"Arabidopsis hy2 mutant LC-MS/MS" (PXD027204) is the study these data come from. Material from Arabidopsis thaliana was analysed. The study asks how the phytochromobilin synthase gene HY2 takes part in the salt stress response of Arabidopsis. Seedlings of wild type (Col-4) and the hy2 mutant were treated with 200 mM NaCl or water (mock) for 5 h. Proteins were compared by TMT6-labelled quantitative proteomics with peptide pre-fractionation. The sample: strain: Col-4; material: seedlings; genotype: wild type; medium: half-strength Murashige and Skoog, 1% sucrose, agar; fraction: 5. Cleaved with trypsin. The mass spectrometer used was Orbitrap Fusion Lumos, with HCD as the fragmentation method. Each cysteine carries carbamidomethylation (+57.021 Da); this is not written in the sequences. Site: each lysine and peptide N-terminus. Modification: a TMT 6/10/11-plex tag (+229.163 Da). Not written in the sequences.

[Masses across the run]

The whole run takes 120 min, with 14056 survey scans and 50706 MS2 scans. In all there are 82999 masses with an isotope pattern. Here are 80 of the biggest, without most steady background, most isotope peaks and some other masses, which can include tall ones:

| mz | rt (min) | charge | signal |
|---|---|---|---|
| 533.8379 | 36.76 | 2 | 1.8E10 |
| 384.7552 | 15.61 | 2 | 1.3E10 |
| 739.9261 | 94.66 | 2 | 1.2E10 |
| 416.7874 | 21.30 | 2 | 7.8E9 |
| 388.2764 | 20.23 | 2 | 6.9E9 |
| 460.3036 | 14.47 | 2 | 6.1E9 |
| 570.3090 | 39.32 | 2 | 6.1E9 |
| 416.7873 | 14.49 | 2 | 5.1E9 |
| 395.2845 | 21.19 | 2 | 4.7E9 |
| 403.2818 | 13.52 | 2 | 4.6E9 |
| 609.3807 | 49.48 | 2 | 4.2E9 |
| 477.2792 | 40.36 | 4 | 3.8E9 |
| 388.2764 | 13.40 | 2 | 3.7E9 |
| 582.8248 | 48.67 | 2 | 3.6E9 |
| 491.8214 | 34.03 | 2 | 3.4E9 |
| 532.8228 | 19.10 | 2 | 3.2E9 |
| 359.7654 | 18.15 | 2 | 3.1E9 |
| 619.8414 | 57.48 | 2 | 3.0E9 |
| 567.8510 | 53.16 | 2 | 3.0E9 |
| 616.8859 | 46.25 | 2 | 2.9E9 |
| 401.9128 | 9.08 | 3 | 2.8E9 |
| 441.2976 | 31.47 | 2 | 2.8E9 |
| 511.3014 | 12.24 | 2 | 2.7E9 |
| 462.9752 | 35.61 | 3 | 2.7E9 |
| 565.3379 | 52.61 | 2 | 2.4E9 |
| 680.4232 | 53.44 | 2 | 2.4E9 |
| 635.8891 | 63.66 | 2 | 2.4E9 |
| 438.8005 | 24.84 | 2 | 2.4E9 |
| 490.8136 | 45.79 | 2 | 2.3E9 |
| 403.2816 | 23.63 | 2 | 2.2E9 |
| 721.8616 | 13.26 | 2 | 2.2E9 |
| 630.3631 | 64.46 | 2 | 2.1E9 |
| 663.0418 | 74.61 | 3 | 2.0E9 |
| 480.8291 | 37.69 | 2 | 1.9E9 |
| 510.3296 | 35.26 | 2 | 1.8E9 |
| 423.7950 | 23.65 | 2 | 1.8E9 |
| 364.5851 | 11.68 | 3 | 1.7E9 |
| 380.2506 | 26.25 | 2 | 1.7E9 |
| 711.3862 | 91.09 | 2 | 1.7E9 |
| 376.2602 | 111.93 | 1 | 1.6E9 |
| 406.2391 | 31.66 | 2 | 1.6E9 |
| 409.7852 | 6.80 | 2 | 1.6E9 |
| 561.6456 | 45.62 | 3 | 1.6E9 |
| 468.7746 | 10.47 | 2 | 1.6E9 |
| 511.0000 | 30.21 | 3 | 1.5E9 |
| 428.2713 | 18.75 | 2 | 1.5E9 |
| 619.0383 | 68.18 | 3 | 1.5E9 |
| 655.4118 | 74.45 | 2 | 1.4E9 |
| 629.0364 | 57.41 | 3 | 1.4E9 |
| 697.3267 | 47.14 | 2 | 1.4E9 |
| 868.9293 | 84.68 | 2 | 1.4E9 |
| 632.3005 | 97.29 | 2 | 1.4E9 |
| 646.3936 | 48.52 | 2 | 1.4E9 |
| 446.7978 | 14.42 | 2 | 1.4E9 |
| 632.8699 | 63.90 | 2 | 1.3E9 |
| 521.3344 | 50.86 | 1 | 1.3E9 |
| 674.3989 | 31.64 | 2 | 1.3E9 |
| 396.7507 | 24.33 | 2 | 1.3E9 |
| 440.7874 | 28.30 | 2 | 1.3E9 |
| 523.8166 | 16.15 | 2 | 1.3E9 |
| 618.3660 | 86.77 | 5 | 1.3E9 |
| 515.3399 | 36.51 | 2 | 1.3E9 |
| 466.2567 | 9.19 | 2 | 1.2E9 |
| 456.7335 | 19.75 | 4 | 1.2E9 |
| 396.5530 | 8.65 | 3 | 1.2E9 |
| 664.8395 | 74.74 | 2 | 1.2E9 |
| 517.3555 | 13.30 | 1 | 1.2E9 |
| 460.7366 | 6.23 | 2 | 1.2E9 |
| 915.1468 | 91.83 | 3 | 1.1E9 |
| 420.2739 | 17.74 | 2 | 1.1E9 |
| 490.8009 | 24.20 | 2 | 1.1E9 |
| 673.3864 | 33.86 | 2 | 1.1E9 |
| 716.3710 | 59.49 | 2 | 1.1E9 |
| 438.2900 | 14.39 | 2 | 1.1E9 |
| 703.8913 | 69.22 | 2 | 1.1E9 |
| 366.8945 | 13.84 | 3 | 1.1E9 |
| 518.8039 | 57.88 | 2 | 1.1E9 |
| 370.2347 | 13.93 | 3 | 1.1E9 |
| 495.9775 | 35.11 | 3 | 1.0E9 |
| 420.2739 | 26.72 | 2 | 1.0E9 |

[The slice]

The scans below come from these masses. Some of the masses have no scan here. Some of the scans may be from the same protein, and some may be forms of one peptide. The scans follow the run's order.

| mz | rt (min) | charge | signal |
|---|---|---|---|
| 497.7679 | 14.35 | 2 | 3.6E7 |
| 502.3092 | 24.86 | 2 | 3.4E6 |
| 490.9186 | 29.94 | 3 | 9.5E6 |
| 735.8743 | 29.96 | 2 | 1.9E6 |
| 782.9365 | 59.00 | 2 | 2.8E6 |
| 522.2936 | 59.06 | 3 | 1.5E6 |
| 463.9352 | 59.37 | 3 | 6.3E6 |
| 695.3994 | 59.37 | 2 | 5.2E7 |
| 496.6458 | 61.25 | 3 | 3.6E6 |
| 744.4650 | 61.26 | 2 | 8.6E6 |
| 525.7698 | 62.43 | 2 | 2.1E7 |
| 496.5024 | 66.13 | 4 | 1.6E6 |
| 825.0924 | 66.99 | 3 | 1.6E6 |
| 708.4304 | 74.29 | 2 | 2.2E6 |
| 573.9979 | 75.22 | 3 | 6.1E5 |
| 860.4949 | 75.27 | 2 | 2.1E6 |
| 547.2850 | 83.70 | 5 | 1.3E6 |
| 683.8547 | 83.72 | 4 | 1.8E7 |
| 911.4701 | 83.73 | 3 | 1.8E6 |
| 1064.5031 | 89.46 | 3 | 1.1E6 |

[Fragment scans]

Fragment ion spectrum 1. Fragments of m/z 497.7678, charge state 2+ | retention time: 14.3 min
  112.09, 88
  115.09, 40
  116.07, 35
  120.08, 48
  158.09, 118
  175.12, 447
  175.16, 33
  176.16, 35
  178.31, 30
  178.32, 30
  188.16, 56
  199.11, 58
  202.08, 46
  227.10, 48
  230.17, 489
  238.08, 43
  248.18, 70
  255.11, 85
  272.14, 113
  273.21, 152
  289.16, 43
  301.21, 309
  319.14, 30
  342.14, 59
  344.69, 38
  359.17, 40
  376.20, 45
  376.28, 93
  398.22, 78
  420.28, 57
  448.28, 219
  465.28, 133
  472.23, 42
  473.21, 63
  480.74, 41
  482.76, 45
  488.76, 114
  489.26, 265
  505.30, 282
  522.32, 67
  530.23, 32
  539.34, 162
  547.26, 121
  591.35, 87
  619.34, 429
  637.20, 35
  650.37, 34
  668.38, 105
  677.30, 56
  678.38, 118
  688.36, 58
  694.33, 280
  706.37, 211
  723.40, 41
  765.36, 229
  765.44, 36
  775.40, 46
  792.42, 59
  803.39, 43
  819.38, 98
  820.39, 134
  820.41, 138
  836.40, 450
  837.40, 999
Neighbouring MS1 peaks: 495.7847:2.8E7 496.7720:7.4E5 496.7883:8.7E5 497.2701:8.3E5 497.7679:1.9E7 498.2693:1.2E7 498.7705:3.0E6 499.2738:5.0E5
First choice: AFGNSNR (confident, 99%)
Protein: Ubiquitin-activating enzyme E1 1 (UBA1, P93028)
Fragment annotation:
175.12: y1
289.16: y2
376.20: y3
547.26: y5
694.33: y6
301.21: b1
448.28: b2
505.30: b3
619.34: b4
706.37: b5
158.09: y1-NH3
272.14: y2-NH3
359.17: y3-NH3
472.23: y4-H2O
473.21: y4-NH3
530.23: y5-NH3
677.30: y6-NH3
688.36: b5-H2O
803.39: b6-NH3
273.21: a1
420.28: a2
591.35: a4
678.38: a5
488.76: precursor-H2O^2+
489.26: precursor-NH3^2+
202.08: int. NS
319.14: int. FGN
112.09: immonium R-NH3
120.08: immonium F
230.17: cleaved tag

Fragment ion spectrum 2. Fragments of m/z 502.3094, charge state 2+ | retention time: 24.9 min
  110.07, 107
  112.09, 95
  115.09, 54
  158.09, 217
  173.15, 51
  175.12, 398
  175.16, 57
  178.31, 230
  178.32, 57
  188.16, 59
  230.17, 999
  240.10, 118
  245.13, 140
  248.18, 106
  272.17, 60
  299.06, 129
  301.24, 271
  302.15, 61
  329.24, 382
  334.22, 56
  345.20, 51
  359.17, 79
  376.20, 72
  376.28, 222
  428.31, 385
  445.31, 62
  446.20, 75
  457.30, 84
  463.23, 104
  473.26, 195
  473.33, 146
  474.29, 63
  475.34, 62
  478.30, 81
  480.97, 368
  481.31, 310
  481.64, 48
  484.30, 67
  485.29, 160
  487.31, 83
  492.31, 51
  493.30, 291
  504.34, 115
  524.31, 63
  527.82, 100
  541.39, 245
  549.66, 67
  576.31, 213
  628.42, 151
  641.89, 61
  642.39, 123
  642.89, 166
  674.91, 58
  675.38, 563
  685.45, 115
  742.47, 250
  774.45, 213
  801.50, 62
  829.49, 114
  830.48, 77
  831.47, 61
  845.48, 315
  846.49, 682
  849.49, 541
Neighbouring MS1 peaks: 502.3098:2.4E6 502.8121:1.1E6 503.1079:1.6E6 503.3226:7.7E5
First choice: VVLSGGSR (confident, 99%)
Protein: Uncharacterized protein (C24_LOCUS16421, A0A5S9XMU9)
Fragment annotation:
175.12: y1
376.20: y4
463.23: y5
576.31: y6
675.38: y7
329.24: b1
428.31: b2
541.39: b3
628.42: b4
685.45: b5
742.47: b6
158.09: y1-NH3
245.13: y2-NH3
302.15: y3-NH3
359.17: y4-NH3
446.20: y5-NH3
301.24: a1
493.30: precursor-H2O^2+
112.09: immonium R-NH3
230.17: cleaved tag

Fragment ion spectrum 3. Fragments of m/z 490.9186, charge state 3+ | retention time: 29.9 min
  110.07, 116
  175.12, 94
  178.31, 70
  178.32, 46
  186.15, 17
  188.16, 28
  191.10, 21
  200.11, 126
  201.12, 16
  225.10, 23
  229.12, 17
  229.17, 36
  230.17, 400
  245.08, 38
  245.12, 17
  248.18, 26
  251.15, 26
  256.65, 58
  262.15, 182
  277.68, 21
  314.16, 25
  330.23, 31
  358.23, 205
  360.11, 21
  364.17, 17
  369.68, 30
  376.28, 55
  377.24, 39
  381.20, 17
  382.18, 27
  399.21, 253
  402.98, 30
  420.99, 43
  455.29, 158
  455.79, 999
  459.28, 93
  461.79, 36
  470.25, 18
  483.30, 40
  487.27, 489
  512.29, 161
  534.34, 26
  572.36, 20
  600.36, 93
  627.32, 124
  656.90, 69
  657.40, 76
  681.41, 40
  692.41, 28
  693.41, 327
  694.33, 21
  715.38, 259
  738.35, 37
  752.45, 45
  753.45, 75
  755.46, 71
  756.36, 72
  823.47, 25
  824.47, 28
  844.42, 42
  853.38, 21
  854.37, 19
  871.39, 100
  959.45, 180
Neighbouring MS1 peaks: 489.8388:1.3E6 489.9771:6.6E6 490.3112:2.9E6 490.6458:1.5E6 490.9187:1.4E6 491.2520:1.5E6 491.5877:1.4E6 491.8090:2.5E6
First choice: QEIDEDLHSR (confident, 99%)
Protein: Ubiquitin-activating enzyme E1 1 (UBA1, P93028) (or a close relative)
Fragment annotation:
175.12: y1
262.15: y2
399.21: y3
200.11: y3^2+
512.29: y4
256.65: y4^2+
627.32: y5
314.16: y5^2+
756.36: y6
871.39: y7
358.23: b1
487.27: b2
600.36: b3
715.38: b4
844.42: b5
959.45: b6
245.12: y2-NH3
381.20: y3-H2O
382.18: y3-NH3
191.10: y3-H2O^2+
738.35: y6-H2O
369.68: y6-H2O^2+
853.38: y7-H2O
854.37: y7-NH3
470.25: b2-NH3
330.23: a1
459.28: a2
572.36: a3
201.12: int. ID-CO
225.10: int. HS
229.12: int. ID
245.08: int. DE
251.15: int. LH
360.11: int. DED
110.07: immonium H
230.17: cleaved tag

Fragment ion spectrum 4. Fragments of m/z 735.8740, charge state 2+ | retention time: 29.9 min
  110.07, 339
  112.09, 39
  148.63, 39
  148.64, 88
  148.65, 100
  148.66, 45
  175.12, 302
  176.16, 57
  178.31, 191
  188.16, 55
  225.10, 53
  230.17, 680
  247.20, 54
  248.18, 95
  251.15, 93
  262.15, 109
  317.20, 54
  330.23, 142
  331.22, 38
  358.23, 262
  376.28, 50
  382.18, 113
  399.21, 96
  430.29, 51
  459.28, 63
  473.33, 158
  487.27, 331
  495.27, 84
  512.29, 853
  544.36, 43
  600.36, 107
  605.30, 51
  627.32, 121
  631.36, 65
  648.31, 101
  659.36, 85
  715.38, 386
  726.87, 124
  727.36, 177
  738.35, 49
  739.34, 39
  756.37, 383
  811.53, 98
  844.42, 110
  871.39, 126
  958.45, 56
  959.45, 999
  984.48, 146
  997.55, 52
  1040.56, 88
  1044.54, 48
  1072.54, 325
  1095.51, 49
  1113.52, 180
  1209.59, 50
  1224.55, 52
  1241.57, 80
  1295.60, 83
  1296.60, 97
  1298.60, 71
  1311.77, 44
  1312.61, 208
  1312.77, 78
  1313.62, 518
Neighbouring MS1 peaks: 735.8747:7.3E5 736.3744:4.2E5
Same neutral mass as scan 3, at another charge and at about the same time. Shared peaks include scan 3's b6, y1, y2, y3, y4, y5, y6 and y7.
First choice: QEIDEDLHSR (confident, 99%)
Protein: Ubiquitin-activating enzyme E1 1 (UBA1, P93028) (or a close relative)
Fragment annotation:
175.12: y1
262.15: y2
399.21: y3
512.29: y4
627.32: y5
756.37: y6
871.39: y7
984.48: y8
1113.52: y9
358.23: b1
487.27: b2
600.36: b3
715.38: b4
844.42: b5
959.45: b6
1072.54: b7
1209.59: b8
605.30: b8^2+
382.18: y3-NH3
495.27: y4-NH3
738.35: y6-H2O
739.34: y6-NH3
1095.51: y9-H2O
330.23: a1
459.28: a2
1044.54: a7
726.87: precursor-H2O^2+
727.36: precursor-NH3^2+
225.10: int. HS
251.15: int. LH
110.07: immonium H
112.09: immonium R-NH3
230.17: cleaved tag

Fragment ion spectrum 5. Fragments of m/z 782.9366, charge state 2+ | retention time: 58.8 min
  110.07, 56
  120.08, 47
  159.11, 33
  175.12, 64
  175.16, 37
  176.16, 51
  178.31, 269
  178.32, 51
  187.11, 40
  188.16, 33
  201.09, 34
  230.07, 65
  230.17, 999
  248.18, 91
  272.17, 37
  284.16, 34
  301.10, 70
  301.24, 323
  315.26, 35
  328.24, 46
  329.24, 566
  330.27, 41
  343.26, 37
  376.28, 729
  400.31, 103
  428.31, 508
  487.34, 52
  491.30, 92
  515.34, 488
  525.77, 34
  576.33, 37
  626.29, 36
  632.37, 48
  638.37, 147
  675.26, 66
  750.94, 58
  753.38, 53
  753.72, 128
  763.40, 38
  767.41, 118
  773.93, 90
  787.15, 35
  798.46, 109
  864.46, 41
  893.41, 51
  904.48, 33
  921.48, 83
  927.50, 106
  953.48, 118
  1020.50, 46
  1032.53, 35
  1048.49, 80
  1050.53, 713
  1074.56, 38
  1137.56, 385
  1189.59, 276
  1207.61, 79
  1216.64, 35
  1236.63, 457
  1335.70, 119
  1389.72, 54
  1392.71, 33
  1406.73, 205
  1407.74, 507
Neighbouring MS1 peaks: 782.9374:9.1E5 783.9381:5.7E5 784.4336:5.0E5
First choice: VVSPGEEFDK (confident, 99%)
Protein: Phenylalanine ammonia-lyase 2 (PAL2, P45724)
Fragment annotation:
376.28: y1
491.30: y2
638.37: y3
767.41: y4
953.48: y6
1050.53: y7
525.77: y7^2+
1137.56: y8
1236.63: y9
329.24: b1
428.31: b2
515.34: b3
798.46: b6
927.50: b7
1074.56: b8
1189.59: b9
1032.53: y7-H2O
301.24: a1
400.31: a2
487.34: a3
773.93: precursor-H2O^2+
159.11: int. VS-CO
187.11: int. VS
284.16: int. VSP
675.26: int. PGEEFD
120.08: immonium F
230.17: cleaved tag

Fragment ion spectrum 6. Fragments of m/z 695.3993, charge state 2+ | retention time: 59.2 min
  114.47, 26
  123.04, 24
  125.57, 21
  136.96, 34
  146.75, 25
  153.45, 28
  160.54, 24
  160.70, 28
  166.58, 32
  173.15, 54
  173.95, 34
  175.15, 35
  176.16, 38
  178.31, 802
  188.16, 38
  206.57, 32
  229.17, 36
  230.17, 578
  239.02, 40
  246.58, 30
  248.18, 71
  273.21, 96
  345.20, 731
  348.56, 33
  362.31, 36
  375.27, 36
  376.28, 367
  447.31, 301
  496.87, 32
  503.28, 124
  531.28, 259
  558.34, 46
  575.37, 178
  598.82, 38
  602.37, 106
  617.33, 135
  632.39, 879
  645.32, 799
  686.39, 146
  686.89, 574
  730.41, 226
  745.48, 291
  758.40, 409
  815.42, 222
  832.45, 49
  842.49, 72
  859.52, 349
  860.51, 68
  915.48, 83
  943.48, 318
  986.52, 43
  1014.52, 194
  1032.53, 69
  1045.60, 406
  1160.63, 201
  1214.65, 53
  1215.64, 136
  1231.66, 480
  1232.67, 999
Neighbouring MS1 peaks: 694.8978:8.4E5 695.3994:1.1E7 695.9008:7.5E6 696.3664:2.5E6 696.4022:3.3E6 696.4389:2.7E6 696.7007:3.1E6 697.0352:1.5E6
First choice: DWNIGQAK (confident, 99%)
Protein: Ubiquitin-activating enzyme E1 1 (UBA1, P93028) (or a close relative)
Fragment annotation:
376.28: y1
447.31: y2
575.37: y3
632.39: y4
745.48: y5
859.52: y6
1045.60: y7
345.20: b1
531.28: b2
645.32: b3
758.40: b4
815.42: b5
943.48: b6
1014.52: b7
558.34: y3-NH3
842.49: y6-NH3
503.28: a2
617.33: a3
730.41: a4
915.48: a6
986.52: a7
686.39: precursor-H2O^2+
686.89: precursor-NH3^2+
230.17: cleaved tag

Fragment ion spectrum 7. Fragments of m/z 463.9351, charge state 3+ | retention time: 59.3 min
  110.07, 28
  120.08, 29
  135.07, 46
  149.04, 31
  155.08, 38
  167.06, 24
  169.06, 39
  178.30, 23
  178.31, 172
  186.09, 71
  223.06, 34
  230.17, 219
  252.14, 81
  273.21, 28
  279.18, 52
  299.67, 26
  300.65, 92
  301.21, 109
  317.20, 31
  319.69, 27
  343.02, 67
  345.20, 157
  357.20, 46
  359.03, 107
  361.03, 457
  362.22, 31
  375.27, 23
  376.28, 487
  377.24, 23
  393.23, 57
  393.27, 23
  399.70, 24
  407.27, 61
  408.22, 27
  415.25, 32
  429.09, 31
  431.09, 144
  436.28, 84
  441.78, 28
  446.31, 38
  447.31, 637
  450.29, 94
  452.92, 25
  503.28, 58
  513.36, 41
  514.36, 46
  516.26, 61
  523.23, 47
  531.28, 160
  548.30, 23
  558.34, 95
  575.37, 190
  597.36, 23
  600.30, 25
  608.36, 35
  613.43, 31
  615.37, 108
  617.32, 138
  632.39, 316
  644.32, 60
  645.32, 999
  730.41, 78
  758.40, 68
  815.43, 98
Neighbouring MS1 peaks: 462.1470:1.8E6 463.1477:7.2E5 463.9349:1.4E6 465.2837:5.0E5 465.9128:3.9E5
Same neutral mass as scan 6, at another charge and at about the same time. The peaks in common include that scan's b2, b3, b4, b5, y1, y2, y3 and y4.
First choice: DWNIGQAK (confident, 99%)
Protein: Ubiquitin-activating enzyme E1 1 (UBA1, P93028) (or a close relative)
Fragment annotation:
376.28: y1
447.31: y2
575.37: y3
632.39: y4
345.20: b1
531.28: b2
645.32: b3
758.40: b4
815.43: b5
558.34: y3-NH3
615.37: y4-NH3
317.20: a1
503.28: a2
617.32: a3
730.41: a4
186.09: int. GQ
230.17: cleaved tag

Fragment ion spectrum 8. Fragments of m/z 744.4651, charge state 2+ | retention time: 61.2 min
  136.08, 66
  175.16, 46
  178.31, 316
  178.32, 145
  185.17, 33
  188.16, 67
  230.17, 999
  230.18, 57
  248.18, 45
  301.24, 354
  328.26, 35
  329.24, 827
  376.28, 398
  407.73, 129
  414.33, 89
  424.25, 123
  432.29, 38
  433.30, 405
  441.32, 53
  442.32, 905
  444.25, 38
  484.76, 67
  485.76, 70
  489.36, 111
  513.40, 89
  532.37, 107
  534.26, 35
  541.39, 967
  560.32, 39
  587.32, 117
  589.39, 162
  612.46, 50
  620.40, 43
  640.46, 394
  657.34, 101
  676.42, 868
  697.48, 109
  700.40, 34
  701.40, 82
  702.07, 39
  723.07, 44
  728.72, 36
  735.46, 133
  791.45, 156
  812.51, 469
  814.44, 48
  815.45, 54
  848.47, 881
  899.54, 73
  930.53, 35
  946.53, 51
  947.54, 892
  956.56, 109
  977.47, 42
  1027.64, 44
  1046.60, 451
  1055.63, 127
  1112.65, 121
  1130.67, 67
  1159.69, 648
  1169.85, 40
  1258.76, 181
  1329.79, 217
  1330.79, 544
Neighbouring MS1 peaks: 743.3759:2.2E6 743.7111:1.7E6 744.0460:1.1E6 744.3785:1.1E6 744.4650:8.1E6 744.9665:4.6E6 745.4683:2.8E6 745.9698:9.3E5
First choice: VLVVGDSGVGK (confident, 99%)
Protein: Small GTPase LIP1 (LIP1, Q9C5J9) (or a close relative)
Fragment annotation:
376.28: y1
433.30: y2
532.37: y3
589.39: y4
676.42: y5
791.45: y6
848.47: y7
947.54: y8
1046.60: y9
1159.69: y10
329.24: b1
442.32: b2
541.39: b3
640.46: b4
697.48: b5
812.51: b6
899.54: b7
956.56: b8
1055.63: b9
1112.65: b10
301.24: a1
414.33: a2
513.40: a3
612.46: a4
1027.64: a9
735.46: precursor-H2O^2+
230.17: cleaved tag

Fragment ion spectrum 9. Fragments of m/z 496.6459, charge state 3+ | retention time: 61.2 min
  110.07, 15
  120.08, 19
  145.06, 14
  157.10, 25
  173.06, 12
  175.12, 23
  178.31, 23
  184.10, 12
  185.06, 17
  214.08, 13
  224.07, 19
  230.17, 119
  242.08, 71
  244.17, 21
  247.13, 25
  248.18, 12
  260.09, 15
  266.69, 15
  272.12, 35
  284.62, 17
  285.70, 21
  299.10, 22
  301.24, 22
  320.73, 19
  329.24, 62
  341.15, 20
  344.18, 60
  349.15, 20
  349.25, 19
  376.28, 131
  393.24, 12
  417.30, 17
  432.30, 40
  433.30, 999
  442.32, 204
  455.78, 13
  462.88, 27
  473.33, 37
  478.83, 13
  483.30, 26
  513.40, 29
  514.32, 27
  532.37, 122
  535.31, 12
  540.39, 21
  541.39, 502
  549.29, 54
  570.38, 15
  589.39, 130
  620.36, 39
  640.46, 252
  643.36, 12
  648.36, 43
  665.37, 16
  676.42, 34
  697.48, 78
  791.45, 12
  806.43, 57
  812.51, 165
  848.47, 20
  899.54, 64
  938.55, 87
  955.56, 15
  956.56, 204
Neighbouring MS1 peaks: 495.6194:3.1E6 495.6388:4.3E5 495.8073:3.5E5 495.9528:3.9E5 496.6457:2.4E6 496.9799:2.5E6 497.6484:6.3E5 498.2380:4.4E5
The same neutral mass as scan 8, at another charge and at about the same time. The peaks in common include scan 8's b8, y1, y2, y3, y4, y5, y6 and y7.
First choice: VLVVGDSGVGK (confident, 99%)
Protein: Small GTPase LIP1 (LIP1, Q9C5J9) (or a close relative)
Fragment annotation:
376.28: y1
433.30: y2
532.37: y3
266.69: y3^2+
589.39: y4
676.42: y5
791.45: y6
848.47: y7
329.24: b1
442.32: b2
541.39: b3
640.46: b4
697.48: b5
812.51: b6
899.54: b7
956.56: b8
938.55: b8-H2O
301.24: a1
513.40: a3
145.06: int. SG
157.10: int. VG
173.06: int. GD
242.08: int. GDS-H2O
260.09: int. GDS
272.12: int. VGD
230.17: cleaved tag

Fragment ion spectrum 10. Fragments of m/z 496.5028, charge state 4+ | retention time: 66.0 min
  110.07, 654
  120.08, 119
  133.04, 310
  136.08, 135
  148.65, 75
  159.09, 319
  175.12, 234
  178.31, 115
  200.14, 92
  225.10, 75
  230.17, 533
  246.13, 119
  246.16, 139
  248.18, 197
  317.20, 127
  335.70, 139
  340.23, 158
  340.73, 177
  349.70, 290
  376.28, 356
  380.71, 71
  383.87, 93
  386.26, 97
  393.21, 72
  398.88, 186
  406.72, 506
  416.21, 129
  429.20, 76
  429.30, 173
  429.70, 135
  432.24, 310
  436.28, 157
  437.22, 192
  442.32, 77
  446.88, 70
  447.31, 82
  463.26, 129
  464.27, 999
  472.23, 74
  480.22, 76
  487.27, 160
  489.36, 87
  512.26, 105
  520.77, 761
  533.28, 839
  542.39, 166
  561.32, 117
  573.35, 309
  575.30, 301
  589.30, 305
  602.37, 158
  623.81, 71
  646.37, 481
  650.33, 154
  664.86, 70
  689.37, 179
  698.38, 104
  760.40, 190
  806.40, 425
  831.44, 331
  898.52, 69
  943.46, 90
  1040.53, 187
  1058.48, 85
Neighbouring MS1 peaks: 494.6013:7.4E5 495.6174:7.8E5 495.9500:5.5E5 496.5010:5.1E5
First choice: SFPHNIDHCLTWAR (confident, 99%)
Protein: Ubiquitin-activating enzyme E1 1 (UBA1, P93028) (or a close relative)
Fragment annotation:
175.12: y1
246.16: y2
432.24: y3
533.28: y4
646.37: y5
806.40: y6
943.46: y7
472.23: y7^2+
1058.48: y8
317.20: b1
464.27: b2
561.32: b3
698.38: b4
349.70: b4^2+
406.72: b5^2+
463.26: b6^2+
1040.53: b7
520.77: b7^2+
589.30: b8^2+
393.21: b8^3+
512.26: b7-NH3^2+
436.28: a2
480.22: int. HNID
110.07: immonium H
120.08: immonium F
133.04: immonium C(cam)
159.09: immonium W
230.17: cleaved tag

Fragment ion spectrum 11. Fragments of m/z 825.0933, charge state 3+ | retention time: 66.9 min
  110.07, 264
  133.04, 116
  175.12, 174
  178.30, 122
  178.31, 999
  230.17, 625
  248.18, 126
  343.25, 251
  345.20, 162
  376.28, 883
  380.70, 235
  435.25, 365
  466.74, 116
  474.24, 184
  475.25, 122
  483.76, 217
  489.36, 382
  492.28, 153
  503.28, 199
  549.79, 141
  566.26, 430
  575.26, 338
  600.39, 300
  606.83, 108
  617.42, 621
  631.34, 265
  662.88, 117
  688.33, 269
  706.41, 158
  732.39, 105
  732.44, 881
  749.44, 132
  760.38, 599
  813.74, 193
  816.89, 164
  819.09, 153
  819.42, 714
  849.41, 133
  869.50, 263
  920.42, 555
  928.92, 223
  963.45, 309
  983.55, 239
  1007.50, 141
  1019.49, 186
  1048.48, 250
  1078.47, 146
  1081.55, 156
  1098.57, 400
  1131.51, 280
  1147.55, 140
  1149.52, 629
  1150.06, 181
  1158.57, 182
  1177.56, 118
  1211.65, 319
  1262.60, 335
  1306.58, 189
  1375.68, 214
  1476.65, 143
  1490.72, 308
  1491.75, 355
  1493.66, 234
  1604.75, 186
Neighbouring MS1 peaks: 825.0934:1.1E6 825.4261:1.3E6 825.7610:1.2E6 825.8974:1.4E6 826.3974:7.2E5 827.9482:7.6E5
First choice: LCQECQTLIDNHDQIK (confident, 99%)
Protein: Exocyst complex component SEC6 (SEC6, Q94AI6)
Fragment annotation:
376.28: y1
489.36: y2
617.42: y3
732.44: y4
869.50: y5
435.25: y5^2+
983.55: y6
492.28: y6^2+
1098.57: y7
549.79: y7^2+
1211.65: y8
662.88: y9^2+
343.25: b1
503.28: b2
631.34: b3
760.38: b4
920.42: b5
1048.48: b6
1149.52: b7
1262.60: b8
1375.68: b9
1490.72: b10
1604.75: b11
928.92: b13^2+
600.39: y3-NH3
483.76: y6-NH3^2+
1081.55: y7-NH3
1131.51: b7-H2O
732.39: a4
819.09: precursor-H2O^3+
819.42: precursor-NH3^3+
110.07: immonium H
133.04: immonium C(cam)
230.17: cleaved tag
Probably mixed in: DEVDTMVQEAER/2 at m/z 825.90, with y1 175.12, b2 474.24, b4 688.33, y8 963.45, b7 1019.49, y9 1078.47, b8 1147.55, y11 1306.58

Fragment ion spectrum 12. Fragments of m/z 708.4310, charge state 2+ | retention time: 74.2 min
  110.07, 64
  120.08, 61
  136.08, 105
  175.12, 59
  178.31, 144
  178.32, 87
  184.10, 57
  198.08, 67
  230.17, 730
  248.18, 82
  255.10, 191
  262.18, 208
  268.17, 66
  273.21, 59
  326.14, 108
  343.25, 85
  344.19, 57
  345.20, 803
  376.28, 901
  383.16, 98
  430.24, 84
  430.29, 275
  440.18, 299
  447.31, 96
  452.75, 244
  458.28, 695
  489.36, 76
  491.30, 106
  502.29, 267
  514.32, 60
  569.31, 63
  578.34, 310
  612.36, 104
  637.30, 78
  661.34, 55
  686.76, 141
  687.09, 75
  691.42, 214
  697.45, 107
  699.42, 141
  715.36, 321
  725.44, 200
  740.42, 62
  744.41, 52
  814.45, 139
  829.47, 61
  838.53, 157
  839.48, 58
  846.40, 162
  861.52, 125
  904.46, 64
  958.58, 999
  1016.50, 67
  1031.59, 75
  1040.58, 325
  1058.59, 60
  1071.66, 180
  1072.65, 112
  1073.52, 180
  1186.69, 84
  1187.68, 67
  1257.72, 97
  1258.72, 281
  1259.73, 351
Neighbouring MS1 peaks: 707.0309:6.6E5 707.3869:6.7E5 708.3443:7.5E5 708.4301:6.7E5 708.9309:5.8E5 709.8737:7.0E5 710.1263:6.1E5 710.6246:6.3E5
First choice: DLPGLISDK (confident, 99%)
Protein: Uncharacterized protein (C24_LOCUS16421, A0A5S9XMU9)
Fragment annotation:
376.28: y1
491.30: y2
578.34: y3
691.42: y4
861.52: y6
958.58: y7
1071.66: y8
345.20: b1
458.28: b2
612.36: b4
725.44: b5
838.53: b6
1040.58: b8
430.29: a2
697.45: a5
699.42: precursor-H2O^2+
268.17: int. LPG
230.17: cleaved tag

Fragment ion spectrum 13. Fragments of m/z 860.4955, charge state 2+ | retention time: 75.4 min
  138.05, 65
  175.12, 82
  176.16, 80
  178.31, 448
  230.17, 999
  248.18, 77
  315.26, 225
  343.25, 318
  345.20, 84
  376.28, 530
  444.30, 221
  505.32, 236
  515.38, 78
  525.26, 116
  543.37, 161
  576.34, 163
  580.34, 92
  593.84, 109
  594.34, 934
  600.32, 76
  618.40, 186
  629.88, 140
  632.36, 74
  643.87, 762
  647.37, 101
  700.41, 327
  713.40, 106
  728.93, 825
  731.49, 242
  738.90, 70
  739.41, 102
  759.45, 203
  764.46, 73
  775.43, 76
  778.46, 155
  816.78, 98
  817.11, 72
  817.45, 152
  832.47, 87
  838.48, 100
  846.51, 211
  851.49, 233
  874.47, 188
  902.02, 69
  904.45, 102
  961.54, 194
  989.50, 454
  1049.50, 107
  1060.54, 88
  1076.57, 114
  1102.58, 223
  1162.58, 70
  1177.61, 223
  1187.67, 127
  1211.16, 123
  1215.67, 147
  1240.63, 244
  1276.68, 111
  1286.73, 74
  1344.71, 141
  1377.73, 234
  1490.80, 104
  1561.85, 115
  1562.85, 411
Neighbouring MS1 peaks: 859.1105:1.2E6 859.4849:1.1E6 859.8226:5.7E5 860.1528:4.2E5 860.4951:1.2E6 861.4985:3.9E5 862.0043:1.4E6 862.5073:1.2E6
First choice: LTVTDDDIIEK (confident, 99%)
Protein: Ubiquitin-activating enzyme E1 1 (UBA1, P93028)
Fragment annotation:
376.28: y1
505.32: y2
618.40: y3
731.49: y4
846.51: y5
961.54: y6
1076.57: y7
1177.61: y8
1276.68: y9
1377.73: y10
343.25: b1
444.30: b2
543.37: b3
759.45: b5
874.47: b6
989.50: b7
1102.58: b8
1215.67: b9
1344.71: b10
315.26: a1
515.38: a3
1187.67: a9
851.49: precursor-H2O^2+
230.17: cleaved tag
Probably mixed in: FAQAQNCLLPM[Oxidation]GVTSENVAQR/3 at m/z 860.44, with y1 175.12, b3 576.34, b4 647.37, b5 775.43, y8 904.45, b7 1049.50, y10 1060.54, b8 1162.58

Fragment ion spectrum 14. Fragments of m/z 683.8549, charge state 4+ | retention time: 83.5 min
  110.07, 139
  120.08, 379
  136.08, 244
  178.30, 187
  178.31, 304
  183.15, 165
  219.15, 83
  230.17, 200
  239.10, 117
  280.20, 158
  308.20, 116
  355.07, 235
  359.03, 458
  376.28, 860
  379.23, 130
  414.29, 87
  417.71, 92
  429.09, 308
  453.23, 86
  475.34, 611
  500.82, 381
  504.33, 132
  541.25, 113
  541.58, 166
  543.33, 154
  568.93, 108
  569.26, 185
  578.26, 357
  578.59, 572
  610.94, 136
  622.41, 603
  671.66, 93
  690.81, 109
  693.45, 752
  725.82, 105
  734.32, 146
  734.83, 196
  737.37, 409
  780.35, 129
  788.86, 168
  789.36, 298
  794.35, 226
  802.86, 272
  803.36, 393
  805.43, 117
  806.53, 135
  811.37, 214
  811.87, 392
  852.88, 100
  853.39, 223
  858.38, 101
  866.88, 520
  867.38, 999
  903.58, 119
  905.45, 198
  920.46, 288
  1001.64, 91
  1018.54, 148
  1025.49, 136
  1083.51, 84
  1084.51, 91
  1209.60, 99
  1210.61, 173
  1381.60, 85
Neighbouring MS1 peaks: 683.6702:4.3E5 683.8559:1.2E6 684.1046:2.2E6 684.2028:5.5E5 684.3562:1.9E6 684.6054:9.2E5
First choice: AIEFDDYCHSHQPPIAFVK (confident, 99%)
Protein: Ubiquitin-activating enzyme E1 1 (UBA1, P93028)
Fragment annotation:
376.28: y1
475.34: y2
622.41: y3
693.45: y4
806.53: y5
903.58: y6
500.82: y7^2+
414.29: b2
543.33: b3
805.43: b5
920.46: b6
1083.51: b7
690.81: b9^2+
734.32: b10^2+
802.86: b11^2+
866.88: b12^2+
578.26: b12^3+
308.20: int. PPI
379.23: int. PPIA
110.07: immonium H
120.08: immonium F
136.08: immonium Y
230.17: cleaved tag
578.59: b12^3+ isotope
734.83: b10^2+ isotope
803.36: b11^2+ isotope
867.38: b12^2+ isotope
1084.51: b7 isotope

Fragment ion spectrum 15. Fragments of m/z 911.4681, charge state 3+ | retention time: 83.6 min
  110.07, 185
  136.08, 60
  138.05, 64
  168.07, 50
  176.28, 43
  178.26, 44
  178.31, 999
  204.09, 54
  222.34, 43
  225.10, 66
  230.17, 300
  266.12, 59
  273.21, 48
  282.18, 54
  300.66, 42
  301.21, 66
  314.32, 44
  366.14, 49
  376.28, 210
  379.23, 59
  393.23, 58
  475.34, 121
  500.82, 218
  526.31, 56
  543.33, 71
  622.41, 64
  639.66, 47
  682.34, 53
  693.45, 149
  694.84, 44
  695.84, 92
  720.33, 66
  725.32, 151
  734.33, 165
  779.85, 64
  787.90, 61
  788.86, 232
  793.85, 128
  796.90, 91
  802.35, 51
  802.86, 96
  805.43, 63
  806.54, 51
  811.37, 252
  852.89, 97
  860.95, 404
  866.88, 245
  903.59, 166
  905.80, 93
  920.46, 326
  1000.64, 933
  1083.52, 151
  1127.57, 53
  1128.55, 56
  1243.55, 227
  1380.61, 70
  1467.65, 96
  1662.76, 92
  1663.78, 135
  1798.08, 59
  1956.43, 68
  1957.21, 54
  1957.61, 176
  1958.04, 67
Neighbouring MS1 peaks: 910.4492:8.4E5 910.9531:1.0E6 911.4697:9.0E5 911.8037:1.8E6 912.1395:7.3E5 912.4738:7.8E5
The same neutral mass as scan 14, at another charge and at about the same time. Recurring here: that scan's b12^2+, y1, y2, y3, y4, y5, y6 and y7^2+.
First choice: AIEFDDYCHSHQPPIAFVK (confident, 99%)
Protein: Ubiquitin-activating enzyme E1 1 (UBA1, P93028)
Fragment annotation:
376.28: y1
475.34: y2
622.41: y3
693.45: y4
806.54: y5
903.59: y6
1000.64: y7
500.82: y7^2+
301.21: b1
543.33: b3
805.43: b5
920.46: b6
1083.52: b7
1243.55: b8
1380.61: b9
1467.65: b10
734.33: b10^2+
802.86: b11^2+
866.88: b12^2+
725.32: b10-H2O^2+
793.85: b11-H2O^2+
273.21: a1
905.80: precursor-NH3^3+
225.10: int. HS
266.12: int. HQ
282.18: int. PIA
379.23: int. PPIA
526.31: int. PPIAF
110.07: immonium H
136.08: immonium Y
230.17: cleaved tag

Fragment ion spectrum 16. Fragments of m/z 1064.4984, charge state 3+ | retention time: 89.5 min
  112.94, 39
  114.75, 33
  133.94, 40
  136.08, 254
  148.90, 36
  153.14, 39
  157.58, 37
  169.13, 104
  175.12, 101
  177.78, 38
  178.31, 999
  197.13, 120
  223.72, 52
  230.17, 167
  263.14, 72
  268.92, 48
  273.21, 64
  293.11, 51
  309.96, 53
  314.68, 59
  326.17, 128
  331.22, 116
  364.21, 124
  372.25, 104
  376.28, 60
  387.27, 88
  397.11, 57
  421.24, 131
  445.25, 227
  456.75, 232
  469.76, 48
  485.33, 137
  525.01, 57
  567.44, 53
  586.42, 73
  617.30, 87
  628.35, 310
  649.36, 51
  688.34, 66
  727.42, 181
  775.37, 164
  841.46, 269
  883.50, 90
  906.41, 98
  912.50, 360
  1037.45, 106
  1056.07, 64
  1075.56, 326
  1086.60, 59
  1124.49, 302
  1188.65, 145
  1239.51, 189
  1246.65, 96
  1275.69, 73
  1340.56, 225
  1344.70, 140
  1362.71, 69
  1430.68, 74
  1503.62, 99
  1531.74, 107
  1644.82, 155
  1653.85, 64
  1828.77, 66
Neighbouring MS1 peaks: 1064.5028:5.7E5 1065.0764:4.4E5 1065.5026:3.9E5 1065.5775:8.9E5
First choice: TPAEVNAYLSSPVEYTN[Deamidated]SMMSAGDAQAR via the M+1 peak (fairly confident, 90%)
Protein: Ubiquitin-activating enzyme E1 1 (UBA1, P93028)
Fragment annotation:
175.12: y1
445.25: y4
617.30: y6
688.34: y7
775.37: y8
906.41: y9
1037.45: y10
1124.49: y11
1239.51: y12
1340.56: y13
1503.62: y14
1828.77: y17
331.22: b1
628.35: b4
727.42: b5
841.46: b6
912.50: b7
1075.56: b8
1188.65: b9
1275.69: b10
1362.71: b11
1344.70: b11-H2O
169.13: int. PV-CO
197.13: int. PV
293.11: int. EY
326.17: int. PVE
136.08: immonium Y
230.17: cleaved tag

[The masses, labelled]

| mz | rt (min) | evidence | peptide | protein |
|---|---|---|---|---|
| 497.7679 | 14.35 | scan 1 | AFGNSNR | UBA1 |
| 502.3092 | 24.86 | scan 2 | VVLSGGSR | Uncharacterized protein (A0A5S9XMU9) |
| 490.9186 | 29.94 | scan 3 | QEIDEDLHSR | UBA1 (or a close relative) |
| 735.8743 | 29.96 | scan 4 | QEIDEDLHSR | UBA1 (or a close relative) |
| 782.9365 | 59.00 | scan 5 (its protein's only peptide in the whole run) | VVSPGEEFDK | PAL2 (rests on one peptide) |
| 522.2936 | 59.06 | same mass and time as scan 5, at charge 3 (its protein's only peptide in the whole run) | VVSPGEEFDK | PAL2 (rests on one peptide) |
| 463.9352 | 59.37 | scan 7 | DWNIGQAK | UBA1 (or a close relative) |
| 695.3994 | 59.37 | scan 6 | DWNIGQAK | UBA1 (or a close relative) |
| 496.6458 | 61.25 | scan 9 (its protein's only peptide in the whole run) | VLVVGDSGVGK | LIP1 (or a close relative) (rests on one peptide) |
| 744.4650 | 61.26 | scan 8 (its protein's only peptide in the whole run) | VLVVGDSGVGK | LIP1 (or a close relative) (rests on one peptide) |
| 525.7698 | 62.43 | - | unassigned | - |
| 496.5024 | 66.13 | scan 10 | SFPHNIDHCLTWAR | UBA1 (or a close relative) |
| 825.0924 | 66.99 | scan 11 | LCQECQTLIDNHDQIK | SEC6 |
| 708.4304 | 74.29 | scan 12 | DLPGLISDK | Uncharacterized protein (A0A5S9XMU9) |
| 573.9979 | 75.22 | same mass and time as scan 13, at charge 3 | LTVTDDDIIEK | UBA1 |
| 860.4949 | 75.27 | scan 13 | LTVTDDDIIEK | UBA1 |
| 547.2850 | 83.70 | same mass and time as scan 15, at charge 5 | AIEFDDYCHSHQPPIAFVK | UBA1 |
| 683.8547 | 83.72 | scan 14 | AIEFDDYCHSHQPPIAFVK | UBA1 |
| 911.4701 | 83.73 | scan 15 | AIEFDDYCHSHQPPIAFVK | UBA1 |
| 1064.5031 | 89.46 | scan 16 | TPAEVNAYLSSPVEYTN[Deamidated]SMMSAGDAQAR via the M+1 peak | UBA1 |

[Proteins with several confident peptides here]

- Scans 1, 3, 4, 6, 7, 10, 13, 14, 15 and 16: 7 peptides of Ubiquitin-activating enzyme E1 1 (UBA1, P93028). These scans cover residues 64-80, 195-213, 524-534, 545-552, 660-673 and 683-710 of its 1080 residues. 3 of the peptides could also come from a close relative.
- Scans 2 and 12: 2 peptides of Uncharacterized protein (C24_LOCUS16421, A0A5S9XMU9). These scans cover residues 404-411 and 507-515 of its 790 residues.